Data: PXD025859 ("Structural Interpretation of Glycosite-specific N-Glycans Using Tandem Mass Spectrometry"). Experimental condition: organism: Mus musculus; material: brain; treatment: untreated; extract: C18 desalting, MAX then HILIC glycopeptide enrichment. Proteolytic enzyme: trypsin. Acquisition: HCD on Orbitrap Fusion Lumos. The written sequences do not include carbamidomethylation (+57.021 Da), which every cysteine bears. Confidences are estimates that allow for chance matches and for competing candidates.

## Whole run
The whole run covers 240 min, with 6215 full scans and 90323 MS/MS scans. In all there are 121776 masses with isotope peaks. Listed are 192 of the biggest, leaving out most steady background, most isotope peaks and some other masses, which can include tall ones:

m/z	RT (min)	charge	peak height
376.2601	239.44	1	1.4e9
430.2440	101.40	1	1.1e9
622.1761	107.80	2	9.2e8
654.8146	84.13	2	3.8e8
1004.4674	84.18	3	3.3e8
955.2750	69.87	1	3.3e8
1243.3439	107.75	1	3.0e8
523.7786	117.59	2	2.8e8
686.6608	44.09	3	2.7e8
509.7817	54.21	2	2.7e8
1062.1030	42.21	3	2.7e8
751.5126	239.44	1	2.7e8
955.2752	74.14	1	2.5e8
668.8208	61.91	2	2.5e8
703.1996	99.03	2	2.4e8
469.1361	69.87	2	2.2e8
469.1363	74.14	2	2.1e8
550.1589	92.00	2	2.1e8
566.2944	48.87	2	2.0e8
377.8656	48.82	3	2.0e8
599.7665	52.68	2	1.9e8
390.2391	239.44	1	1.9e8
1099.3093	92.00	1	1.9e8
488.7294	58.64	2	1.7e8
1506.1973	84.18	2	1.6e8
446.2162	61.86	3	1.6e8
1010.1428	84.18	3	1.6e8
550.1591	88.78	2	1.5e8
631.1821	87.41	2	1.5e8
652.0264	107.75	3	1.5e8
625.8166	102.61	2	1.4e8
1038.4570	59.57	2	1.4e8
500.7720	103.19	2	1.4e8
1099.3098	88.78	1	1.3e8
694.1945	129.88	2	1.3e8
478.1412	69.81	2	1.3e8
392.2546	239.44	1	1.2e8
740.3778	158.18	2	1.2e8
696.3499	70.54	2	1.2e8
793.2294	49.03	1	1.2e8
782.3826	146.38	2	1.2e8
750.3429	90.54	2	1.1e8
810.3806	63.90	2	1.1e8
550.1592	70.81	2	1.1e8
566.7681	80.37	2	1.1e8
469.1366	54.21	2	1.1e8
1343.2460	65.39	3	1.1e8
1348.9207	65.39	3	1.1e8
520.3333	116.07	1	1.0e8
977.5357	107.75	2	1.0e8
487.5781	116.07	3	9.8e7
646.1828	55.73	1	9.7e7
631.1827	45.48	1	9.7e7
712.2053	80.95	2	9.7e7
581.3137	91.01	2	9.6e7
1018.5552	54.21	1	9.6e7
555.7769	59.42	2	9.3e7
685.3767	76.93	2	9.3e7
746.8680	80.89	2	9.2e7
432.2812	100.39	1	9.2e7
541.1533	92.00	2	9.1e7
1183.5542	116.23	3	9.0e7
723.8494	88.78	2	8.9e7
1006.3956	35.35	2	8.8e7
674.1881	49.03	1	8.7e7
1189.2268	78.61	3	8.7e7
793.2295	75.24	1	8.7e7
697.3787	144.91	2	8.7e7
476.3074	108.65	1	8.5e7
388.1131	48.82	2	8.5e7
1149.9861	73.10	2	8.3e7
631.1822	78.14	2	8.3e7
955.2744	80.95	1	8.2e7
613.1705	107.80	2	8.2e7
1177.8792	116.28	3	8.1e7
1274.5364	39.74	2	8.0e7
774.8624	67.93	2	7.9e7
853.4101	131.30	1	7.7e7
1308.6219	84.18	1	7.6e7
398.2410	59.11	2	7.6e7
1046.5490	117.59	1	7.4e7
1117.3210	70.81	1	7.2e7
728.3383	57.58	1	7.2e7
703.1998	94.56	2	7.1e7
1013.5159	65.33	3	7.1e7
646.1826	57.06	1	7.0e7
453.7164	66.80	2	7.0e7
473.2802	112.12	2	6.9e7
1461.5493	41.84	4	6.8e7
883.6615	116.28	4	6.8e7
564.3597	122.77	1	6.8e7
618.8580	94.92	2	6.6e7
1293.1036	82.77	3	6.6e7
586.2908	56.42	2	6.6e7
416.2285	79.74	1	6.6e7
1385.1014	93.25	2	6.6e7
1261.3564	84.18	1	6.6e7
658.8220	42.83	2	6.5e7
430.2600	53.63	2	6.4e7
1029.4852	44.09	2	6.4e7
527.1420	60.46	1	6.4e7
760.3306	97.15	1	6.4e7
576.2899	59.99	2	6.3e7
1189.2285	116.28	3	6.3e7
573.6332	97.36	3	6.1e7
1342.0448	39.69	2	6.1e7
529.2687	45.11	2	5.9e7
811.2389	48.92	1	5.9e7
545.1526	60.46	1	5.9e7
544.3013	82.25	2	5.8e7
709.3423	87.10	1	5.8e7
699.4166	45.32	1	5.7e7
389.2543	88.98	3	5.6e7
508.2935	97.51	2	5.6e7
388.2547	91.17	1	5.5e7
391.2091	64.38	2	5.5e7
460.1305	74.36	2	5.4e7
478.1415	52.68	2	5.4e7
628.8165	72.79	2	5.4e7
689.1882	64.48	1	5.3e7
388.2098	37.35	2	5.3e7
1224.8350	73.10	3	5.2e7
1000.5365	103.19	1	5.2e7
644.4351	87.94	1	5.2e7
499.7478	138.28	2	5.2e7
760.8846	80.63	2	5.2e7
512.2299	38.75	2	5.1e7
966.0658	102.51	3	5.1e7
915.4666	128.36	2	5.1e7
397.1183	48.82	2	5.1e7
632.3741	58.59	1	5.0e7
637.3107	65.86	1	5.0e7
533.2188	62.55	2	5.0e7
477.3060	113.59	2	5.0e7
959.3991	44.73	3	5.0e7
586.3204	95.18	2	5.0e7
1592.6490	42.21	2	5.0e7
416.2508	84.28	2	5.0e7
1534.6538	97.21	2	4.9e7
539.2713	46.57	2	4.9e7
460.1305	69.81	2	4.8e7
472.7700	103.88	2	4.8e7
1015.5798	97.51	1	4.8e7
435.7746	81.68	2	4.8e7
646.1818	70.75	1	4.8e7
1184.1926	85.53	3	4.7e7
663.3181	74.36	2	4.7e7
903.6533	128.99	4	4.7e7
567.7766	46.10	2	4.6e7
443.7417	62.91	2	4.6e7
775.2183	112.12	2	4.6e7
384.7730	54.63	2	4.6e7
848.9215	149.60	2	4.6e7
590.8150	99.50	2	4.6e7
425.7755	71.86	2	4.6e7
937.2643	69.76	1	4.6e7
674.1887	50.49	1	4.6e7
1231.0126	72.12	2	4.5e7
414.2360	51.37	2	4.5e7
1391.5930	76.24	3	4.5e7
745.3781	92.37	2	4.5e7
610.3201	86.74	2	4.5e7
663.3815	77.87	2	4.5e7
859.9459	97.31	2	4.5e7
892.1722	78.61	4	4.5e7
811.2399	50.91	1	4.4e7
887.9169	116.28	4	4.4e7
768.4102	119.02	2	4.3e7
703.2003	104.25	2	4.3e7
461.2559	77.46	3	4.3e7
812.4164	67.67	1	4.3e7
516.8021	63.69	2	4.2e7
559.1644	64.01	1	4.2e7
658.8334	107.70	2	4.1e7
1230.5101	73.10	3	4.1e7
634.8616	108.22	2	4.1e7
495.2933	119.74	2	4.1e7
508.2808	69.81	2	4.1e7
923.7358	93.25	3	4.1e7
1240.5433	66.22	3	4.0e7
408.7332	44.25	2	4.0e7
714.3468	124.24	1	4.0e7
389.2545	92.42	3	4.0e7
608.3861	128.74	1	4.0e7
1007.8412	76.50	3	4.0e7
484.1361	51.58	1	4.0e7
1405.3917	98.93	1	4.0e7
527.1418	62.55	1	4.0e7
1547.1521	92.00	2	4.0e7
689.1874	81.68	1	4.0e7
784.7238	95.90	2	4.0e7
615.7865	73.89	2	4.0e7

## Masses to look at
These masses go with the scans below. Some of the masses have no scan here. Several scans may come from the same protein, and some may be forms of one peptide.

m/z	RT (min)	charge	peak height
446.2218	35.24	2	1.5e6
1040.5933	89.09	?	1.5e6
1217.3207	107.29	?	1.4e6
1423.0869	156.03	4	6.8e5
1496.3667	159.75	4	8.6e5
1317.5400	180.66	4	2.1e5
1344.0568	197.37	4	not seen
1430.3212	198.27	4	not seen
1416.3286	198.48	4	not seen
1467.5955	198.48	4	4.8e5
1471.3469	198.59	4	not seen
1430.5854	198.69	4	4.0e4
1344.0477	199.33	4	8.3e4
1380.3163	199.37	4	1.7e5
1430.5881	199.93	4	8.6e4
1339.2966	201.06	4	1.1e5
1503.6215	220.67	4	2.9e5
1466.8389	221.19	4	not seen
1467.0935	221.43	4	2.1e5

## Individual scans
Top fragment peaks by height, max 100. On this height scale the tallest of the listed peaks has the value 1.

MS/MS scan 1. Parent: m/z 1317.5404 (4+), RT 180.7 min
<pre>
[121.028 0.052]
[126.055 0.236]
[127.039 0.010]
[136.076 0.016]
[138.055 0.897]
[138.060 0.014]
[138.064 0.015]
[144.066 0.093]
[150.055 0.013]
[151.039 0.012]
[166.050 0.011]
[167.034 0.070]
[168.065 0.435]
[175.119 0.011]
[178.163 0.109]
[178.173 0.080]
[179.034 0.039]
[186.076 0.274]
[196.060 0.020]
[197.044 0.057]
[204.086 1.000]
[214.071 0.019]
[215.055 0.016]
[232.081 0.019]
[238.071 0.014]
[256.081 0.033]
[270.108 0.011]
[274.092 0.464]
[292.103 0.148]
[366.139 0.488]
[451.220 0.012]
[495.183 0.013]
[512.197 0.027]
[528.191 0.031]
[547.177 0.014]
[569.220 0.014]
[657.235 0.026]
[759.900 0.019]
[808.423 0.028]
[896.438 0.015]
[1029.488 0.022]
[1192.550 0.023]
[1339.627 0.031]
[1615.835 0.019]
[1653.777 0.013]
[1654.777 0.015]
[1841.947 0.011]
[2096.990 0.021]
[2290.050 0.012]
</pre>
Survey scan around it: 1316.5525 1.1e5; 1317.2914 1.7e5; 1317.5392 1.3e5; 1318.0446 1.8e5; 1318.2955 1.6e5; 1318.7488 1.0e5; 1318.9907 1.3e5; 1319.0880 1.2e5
Peak assignments: nothing assigned
Best match: none found

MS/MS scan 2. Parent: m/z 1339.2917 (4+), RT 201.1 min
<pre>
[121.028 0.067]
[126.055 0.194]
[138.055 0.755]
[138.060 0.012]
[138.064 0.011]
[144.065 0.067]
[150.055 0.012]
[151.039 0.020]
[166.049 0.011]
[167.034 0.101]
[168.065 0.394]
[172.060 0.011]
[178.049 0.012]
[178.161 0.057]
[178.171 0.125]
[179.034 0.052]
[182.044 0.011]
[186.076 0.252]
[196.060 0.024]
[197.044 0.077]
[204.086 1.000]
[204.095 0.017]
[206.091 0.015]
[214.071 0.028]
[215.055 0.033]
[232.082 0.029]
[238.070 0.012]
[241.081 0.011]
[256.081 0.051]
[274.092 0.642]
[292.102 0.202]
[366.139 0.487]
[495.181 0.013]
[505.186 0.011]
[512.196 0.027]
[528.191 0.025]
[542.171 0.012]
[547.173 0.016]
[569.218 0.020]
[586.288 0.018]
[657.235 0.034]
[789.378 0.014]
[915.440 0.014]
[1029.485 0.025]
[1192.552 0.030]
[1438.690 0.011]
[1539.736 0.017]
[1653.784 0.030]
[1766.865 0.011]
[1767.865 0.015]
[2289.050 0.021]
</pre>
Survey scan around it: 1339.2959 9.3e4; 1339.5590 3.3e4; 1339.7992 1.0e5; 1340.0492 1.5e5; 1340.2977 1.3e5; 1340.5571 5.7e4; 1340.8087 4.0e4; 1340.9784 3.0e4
Peak assignments: nothing assigned
Best match: unassigned

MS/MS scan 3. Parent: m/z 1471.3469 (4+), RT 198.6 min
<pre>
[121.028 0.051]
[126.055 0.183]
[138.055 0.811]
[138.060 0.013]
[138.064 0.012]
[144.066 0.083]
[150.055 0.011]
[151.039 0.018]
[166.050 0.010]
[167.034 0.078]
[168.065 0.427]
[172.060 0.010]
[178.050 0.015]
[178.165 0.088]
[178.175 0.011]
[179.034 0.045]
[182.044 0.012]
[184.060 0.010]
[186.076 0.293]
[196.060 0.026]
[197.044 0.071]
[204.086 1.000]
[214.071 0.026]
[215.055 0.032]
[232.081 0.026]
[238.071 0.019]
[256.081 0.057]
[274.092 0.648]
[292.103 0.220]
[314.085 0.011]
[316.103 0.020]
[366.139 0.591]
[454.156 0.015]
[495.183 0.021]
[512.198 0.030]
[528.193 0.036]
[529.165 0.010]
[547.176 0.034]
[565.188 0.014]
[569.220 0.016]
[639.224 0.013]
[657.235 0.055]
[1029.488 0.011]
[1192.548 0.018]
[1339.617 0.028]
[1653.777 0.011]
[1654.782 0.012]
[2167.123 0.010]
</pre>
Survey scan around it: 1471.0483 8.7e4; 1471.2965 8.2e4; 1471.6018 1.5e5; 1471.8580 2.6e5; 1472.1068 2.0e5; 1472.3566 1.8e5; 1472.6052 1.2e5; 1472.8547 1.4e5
Peak assignments: nothing assigned
Best match: no peptide assigned

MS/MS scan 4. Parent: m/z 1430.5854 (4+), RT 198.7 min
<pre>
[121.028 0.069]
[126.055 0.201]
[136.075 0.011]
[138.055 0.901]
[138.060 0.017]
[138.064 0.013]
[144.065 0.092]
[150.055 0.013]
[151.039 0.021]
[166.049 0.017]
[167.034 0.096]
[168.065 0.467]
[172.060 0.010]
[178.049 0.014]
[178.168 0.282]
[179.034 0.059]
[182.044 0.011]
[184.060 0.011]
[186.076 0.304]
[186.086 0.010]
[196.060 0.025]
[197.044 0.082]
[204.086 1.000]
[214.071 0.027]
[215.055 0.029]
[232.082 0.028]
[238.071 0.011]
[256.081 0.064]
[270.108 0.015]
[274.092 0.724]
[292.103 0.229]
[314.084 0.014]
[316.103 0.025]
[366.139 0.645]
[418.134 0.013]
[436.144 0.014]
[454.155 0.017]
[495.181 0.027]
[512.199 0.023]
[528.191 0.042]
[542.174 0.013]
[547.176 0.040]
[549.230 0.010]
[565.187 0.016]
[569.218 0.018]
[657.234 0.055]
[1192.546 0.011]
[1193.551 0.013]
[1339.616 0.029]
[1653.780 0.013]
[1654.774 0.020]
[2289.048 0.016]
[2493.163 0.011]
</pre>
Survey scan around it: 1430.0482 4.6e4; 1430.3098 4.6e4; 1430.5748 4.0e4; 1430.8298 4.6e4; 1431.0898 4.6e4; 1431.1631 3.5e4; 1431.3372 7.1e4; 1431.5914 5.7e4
Peak assignments: nothing assigned
Best match: no reliable match

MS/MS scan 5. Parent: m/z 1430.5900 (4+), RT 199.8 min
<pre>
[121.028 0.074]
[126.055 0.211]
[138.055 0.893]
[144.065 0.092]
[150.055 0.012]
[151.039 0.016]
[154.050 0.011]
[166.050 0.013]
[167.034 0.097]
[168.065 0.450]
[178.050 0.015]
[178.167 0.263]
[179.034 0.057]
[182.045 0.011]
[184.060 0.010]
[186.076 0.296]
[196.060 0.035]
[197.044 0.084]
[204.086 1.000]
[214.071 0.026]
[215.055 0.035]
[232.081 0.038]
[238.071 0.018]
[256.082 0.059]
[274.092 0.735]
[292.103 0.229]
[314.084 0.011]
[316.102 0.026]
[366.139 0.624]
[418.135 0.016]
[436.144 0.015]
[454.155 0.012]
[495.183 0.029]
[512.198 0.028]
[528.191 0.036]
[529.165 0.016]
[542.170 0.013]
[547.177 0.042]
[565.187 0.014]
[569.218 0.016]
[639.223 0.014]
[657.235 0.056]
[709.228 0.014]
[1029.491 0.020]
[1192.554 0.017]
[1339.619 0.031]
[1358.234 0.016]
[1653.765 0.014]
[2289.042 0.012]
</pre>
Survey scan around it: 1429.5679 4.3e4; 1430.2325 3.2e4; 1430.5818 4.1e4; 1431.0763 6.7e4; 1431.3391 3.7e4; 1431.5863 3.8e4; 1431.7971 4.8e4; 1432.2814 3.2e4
Peak assignments: nothing assigned
Best match: no confident match

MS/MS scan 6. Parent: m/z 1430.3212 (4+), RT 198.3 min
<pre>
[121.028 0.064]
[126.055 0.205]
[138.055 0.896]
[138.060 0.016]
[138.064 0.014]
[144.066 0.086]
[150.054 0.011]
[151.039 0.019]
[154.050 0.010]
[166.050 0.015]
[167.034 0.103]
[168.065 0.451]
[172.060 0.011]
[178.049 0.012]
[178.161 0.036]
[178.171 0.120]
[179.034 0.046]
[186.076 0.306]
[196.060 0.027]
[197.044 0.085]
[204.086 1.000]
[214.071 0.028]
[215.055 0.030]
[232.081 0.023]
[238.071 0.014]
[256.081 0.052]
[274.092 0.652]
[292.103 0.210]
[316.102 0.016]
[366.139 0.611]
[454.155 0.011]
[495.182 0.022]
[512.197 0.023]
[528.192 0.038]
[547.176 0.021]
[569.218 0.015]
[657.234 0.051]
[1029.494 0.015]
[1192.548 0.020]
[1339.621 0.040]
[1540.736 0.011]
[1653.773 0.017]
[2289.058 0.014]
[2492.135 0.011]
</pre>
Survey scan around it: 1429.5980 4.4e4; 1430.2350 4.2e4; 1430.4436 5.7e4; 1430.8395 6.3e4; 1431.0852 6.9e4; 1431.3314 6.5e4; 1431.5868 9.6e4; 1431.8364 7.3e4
Peak assignments:
HexNAc fragment oxonium 138.055
HexNAc fragment oxonium 144.066
HexNAc-2H2O oxonium 168.065
HexNAc-H2O oxonium 186.076
HexNAc oxonium 204.086
NeuAc-H2O oxonium 274.092
NeuAc oxonium 292.103
HexHexNAc oxonium 366.139
Hex2HexNAc oxonium 528.192
HexHexNAcNeuAc oxonium 657.234
y8+ 1029.494
y9+ 1192.548
y10+ 1339.621
y13+ 1653.773
Y0+ 2289.058
Y1+ 2492.135
Best match: NCTFINTVFYNTDLFEYK carrying about 3429 Da of N-glycan of unsettled composition (good)

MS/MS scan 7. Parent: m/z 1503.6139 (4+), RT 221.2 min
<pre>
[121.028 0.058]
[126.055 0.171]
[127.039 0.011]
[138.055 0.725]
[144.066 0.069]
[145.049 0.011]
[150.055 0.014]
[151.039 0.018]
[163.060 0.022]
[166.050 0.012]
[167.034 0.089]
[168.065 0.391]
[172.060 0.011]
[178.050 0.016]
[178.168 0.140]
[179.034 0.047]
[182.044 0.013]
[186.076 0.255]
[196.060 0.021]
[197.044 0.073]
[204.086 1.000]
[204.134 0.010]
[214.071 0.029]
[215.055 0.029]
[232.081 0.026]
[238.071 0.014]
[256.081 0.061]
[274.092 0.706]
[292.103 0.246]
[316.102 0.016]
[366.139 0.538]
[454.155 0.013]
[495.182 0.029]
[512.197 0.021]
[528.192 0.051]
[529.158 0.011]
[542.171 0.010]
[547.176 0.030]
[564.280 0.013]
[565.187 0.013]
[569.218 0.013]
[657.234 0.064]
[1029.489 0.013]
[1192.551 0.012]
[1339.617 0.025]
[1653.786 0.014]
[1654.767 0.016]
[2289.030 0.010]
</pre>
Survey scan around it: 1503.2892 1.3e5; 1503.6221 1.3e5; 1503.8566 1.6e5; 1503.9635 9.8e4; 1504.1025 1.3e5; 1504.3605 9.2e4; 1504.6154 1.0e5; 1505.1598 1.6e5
Peak assignments: nothing assigned
Best match: unidentified

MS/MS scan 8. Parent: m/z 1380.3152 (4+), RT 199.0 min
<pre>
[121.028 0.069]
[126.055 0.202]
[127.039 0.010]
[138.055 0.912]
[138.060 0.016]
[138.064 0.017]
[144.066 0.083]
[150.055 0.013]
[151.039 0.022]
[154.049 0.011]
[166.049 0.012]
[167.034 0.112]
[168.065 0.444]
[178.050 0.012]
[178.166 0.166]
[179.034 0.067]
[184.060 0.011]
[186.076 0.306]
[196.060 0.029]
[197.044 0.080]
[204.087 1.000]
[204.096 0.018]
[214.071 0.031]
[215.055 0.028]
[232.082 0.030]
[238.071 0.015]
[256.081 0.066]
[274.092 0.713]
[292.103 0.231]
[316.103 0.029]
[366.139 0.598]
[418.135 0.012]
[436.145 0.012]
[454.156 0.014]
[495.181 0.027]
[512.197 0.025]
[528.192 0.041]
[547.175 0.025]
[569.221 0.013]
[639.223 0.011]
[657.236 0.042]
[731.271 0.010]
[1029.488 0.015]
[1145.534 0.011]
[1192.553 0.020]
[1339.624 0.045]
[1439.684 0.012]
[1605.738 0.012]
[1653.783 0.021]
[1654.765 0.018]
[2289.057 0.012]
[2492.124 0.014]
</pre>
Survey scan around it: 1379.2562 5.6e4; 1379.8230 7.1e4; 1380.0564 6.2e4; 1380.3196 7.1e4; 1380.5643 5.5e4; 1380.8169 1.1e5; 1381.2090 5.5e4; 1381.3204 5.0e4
Peak assignments:
HexNAc fragment oxonium 138.055
HexNAc fragment oxonium 144.066
HexNAc-2H2O oxonium 168.065
HexNAc-H2O oxonium 186.076
HexNAc oxonium 204.087
NeuAc-H2O oxonium 274.092
NeuAc oxonium 292.103
HexHexNAc oxonium 366.139
HexHexNAcFuc oxonium 512.197
Hex2HexNAc oxonium 528.192
HexHexNAcNeuAc oxonium 657.236
y8+ 1029.488
y9+ 1192.553
y10+ 1339.624
y13+ 1653.783
Y0+ 2289.057
Y1+ 2492.124
Best match: NCTFINTVFYNTDLFEYK plus an N-glycan near 3227 Da; its composition is open, taking the precursor as the M+2 isotope peak (good)

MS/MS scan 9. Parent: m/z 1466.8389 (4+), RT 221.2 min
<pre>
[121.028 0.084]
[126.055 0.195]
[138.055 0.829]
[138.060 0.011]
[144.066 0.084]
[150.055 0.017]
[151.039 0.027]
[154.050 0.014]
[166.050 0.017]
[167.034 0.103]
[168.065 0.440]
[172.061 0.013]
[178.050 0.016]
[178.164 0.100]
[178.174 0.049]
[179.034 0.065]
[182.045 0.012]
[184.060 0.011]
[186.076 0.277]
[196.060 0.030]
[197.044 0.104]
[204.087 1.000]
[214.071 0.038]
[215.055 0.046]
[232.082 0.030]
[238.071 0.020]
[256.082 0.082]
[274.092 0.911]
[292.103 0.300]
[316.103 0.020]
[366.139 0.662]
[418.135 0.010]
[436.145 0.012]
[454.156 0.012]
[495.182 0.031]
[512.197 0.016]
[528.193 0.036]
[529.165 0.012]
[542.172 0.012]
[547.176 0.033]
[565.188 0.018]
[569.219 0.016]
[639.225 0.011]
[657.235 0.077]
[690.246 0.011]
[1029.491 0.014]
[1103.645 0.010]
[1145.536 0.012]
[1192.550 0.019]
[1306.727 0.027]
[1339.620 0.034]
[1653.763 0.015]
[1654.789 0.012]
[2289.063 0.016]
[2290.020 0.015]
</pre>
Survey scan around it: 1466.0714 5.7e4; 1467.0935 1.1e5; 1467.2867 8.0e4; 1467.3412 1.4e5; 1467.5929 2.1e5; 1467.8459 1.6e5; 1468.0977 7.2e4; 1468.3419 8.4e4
Peak assignments: nothing assigned
Best match: none found

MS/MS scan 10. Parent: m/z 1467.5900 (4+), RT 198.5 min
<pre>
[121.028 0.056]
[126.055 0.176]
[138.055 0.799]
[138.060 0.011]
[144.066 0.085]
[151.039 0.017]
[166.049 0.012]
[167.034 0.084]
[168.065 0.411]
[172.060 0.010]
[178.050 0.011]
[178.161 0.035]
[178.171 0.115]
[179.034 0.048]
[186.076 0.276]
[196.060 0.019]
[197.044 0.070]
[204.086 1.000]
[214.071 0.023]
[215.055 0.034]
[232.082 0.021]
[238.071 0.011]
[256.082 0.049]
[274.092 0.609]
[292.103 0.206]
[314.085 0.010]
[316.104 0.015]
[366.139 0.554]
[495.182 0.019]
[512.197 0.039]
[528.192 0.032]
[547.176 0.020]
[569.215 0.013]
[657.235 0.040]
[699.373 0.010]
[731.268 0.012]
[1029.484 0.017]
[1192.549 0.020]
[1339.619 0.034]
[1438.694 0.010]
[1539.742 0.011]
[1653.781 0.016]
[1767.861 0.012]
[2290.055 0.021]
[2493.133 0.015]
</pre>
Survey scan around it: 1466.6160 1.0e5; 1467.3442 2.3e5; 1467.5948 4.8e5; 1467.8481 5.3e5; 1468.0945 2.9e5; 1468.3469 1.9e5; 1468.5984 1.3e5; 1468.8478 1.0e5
Peak assignments: nothing assigned
Best match: unassigned

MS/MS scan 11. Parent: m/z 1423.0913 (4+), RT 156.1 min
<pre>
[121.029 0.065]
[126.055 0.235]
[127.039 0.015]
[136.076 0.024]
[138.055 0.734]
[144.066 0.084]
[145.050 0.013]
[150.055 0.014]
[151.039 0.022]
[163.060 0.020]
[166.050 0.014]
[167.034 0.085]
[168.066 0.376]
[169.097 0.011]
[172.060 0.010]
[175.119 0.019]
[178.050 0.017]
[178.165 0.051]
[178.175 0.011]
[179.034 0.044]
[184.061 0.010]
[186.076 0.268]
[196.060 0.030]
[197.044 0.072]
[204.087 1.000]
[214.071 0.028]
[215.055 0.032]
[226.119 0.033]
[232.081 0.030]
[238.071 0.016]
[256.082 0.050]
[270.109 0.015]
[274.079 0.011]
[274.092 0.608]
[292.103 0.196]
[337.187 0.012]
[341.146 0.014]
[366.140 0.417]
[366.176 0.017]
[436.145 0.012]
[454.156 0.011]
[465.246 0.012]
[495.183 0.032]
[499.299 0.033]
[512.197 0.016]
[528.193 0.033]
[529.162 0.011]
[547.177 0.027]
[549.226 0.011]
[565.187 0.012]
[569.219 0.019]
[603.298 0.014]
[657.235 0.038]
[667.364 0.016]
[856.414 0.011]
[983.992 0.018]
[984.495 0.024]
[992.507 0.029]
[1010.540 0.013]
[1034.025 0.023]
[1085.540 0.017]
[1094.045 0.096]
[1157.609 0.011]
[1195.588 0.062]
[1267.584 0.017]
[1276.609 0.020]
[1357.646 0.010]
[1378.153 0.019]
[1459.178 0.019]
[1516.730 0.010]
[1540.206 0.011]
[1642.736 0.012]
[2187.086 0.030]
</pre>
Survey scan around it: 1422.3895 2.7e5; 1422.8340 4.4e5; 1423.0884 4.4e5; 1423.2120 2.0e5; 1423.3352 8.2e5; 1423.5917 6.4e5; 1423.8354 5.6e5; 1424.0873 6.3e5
Peak assignments:
HexNAc fragment oxonium 138.055
HexNAc fragment oxonium 144.066
HexNAc-2H2O oxonium 168.066
y1+ 175.119
HexNAc-H2O oxonium 186.076
HexNAc oxonium 204.087
NeuAc-H2O oxonium 274.092
NeuAc oxonium 292.103
HexHexNAc oxonium 366.140
b3+ 366.176
b4+ 465.246
HexHexNAcFuc oxonium 512.197
Hex2HexNAc oxonium 528.193
HexHexNAcNeuAc oxonium 657.235
y5+ 667.364
y8+ 1010.540
Y1++ 1094.045
y9+ 1157.609
Y2++ 1195.588
Y3++ 1276.609
Y4++ 1357.646
Y1+ 2187.086
Best match: VEHVTFN[Glycan:HexNAc7Hex6Fuc1NeuAc4]FTLENQIHR at M+1 (good)

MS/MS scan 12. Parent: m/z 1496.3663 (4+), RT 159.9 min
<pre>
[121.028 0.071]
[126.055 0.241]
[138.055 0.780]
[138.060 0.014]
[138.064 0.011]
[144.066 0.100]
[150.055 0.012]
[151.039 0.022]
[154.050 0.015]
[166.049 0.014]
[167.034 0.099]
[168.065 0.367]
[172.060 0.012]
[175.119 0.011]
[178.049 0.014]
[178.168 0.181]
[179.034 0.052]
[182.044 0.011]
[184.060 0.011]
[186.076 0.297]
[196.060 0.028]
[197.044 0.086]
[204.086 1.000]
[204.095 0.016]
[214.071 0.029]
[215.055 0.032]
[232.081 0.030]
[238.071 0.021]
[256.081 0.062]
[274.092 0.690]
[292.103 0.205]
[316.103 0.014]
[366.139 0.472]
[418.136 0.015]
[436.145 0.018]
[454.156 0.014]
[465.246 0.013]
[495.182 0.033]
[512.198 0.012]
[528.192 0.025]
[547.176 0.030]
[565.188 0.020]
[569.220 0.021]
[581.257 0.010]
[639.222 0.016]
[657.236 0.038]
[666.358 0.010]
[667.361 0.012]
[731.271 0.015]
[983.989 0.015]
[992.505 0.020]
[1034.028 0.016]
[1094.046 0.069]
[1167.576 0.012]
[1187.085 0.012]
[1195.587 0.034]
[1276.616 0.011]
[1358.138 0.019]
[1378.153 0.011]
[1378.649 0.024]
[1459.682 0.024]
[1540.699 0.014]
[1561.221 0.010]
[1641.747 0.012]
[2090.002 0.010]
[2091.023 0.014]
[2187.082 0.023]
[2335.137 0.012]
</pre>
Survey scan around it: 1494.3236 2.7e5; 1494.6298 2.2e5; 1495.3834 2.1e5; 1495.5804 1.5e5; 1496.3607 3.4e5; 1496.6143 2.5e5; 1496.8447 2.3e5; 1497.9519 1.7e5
Peak assignments:
HexNAc fragment oxonium 138.055
HexNAc fragment oxonium 144.066
HexNAc-2H2O oxonium 168.065
y1+ 175.119
HexNAc-H2O oxonium 186.076
HexNAc oxonium 204.086
NeuAc-H2O oxonium 274.092
NeuAc oxonium 292.103
HexHexNAc oxonium 366.139
b4+ 465.246
HexHexNAcFuc oxonium 512.198
Hex2HexNAc oxonium 528.192
HexHexNAcNeuAc oxonium 657.236
y5+ 667.361
Y0++ 992.505
Y1++ 1094.046
Y2++ 1195.587
Y3++ 1276.616
Y1+ 2187.082
Best match: VEHVTFNFTLENQIHR plus an N-glycan near 3996 Da; its composition is open, taking the precursor as the M+2 isotope peak (good)

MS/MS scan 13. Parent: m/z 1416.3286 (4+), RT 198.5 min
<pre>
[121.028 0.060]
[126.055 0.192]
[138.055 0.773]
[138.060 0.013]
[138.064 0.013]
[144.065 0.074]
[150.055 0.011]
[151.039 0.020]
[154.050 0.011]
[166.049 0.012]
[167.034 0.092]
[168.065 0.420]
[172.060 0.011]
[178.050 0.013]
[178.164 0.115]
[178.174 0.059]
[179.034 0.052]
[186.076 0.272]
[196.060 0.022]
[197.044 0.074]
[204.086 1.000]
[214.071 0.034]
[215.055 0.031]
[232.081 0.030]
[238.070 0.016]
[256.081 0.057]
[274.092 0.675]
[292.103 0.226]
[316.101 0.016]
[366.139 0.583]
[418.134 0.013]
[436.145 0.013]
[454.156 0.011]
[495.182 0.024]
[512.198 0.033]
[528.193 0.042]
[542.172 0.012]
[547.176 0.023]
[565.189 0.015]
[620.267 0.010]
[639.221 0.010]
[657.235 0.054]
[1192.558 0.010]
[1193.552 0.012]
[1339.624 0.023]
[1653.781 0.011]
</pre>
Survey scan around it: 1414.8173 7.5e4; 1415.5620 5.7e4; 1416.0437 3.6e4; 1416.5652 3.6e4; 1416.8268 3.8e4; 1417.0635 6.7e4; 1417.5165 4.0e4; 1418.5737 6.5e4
Peak assignments: nothing assigned
Best match: none found

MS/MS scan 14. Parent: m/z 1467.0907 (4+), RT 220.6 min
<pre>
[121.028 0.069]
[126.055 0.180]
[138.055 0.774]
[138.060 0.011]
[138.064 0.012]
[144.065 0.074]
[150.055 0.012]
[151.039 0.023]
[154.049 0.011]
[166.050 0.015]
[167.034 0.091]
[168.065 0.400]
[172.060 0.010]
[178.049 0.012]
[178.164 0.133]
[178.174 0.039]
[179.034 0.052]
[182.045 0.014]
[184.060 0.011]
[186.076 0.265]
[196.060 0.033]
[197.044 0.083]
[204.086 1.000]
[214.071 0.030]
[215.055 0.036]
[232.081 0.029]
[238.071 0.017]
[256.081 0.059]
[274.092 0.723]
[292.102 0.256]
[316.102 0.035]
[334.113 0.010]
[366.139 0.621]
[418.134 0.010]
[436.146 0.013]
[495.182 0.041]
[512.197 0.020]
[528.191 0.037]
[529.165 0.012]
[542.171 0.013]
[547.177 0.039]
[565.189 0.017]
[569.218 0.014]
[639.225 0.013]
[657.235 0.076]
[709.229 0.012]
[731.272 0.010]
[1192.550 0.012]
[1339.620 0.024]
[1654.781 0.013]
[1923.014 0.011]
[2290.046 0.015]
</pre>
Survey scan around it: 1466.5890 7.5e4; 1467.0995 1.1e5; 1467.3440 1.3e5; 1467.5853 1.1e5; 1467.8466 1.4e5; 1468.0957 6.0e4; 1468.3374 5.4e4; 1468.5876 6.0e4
Peak assignments: nothing assigned
Best match: unassigned

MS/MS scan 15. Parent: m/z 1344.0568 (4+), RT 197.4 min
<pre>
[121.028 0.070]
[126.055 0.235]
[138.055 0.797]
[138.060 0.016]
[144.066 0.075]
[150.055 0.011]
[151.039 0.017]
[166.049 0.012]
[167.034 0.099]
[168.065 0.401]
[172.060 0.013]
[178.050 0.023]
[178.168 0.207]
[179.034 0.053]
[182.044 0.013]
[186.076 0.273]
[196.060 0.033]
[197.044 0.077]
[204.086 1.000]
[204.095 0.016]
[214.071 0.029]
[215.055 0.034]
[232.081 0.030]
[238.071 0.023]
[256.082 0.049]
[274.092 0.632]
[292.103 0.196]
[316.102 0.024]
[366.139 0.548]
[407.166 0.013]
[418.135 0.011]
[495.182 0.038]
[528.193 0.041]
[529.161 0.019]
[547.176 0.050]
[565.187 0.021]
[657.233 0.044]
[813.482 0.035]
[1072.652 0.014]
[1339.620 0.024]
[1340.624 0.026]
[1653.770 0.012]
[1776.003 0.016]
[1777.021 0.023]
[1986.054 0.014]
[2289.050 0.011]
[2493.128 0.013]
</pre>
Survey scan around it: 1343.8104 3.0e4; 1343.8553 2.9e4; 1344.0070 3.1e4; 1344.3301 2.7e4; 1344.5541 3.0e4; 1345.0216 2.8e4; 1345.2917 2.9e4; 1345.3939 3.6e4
Peak assignments: nothing assigned
Best match: unidentified

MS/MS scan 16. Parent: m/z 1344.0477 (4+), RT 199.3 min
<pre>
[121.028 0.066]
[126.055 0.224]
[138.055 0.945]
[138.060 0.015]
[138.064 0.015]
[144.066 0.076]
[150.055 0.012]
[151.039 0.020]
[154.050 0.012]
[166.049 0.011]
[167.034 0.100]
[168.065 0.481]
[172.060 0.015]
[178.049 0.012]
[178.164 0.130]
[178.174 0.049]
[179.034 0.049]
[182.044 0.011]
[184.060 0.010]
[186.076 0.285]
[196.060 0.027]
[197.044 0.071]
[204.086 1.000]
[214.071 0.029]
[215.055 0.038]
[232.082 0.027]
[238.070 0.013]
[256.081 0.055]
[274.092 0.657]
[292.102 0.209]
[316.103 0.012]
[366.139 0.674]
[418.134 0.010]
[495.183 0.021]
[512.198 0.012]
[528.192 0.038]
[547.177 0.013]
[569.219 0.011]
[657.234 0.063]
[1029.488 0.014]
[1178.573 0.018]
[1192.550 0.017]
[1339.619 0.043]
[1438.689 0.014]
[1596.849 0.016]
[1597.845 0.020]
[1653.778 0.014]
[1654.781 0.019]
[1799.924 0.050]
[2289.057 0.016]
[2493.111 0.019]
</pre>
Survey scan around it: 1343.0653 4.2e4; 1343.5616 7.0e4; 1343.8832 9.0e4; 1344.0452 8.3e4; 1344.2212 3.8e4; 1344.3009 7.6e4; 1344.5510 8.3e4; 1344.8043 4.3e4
Peak assignments: nothing assigned
Best match: not identified

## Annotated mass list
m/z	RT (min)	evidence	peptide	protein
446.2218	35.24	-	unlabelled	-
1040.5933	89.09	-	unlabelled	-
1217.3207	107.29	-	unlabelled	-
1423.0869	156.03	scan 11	VEHVTFN[Glycan:HexNAc7Hex6Fuc1NeuAc4]FTLENQIHR at M+1	Sv2a
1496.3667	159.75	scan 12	VEHVTFNFTLENQIHR carrying about 3996 Da of N-glycan of unsettled composition, taking the precursor as the M+2 isotope peak	Sv2a
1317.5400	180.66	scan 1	unlabelled	-
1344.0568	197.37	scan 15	unlabelled	-
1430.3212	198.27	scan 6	NCTFINTVFYNTDLFEYK carrying about 3429 Da of N-glycan of unsettled composition	Sv2a
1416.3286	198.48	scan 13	unlabelled	-
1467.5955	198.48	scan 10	unlabelled	-
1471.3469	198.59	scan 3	unlabelled	-
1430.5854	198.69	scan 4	unlabelled	-
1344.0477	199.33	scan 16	unlabelled	-
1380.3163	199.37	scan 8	NCTFINTVFYNTDLFEYK with an N-glycan of about 3227 Da, composition not settled, taking the precursor as the M+2 isotope peak	Sv2a
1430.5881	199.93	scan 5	unlabelled	-
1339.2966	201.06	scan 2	unlabelled	-
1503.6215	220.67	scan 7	unlabelled	-
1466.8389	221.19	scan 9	unlabelled	-
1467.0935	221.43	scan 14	unlabelled	-

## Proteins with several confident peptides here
- Scans 6, 8, 11 and 12: 2 peptides of Synaptic vesicle glycoprotein 2A (Sv2a, Q9JIS5). These scans cover residues 492-507 and 548-565 of its 742 residues.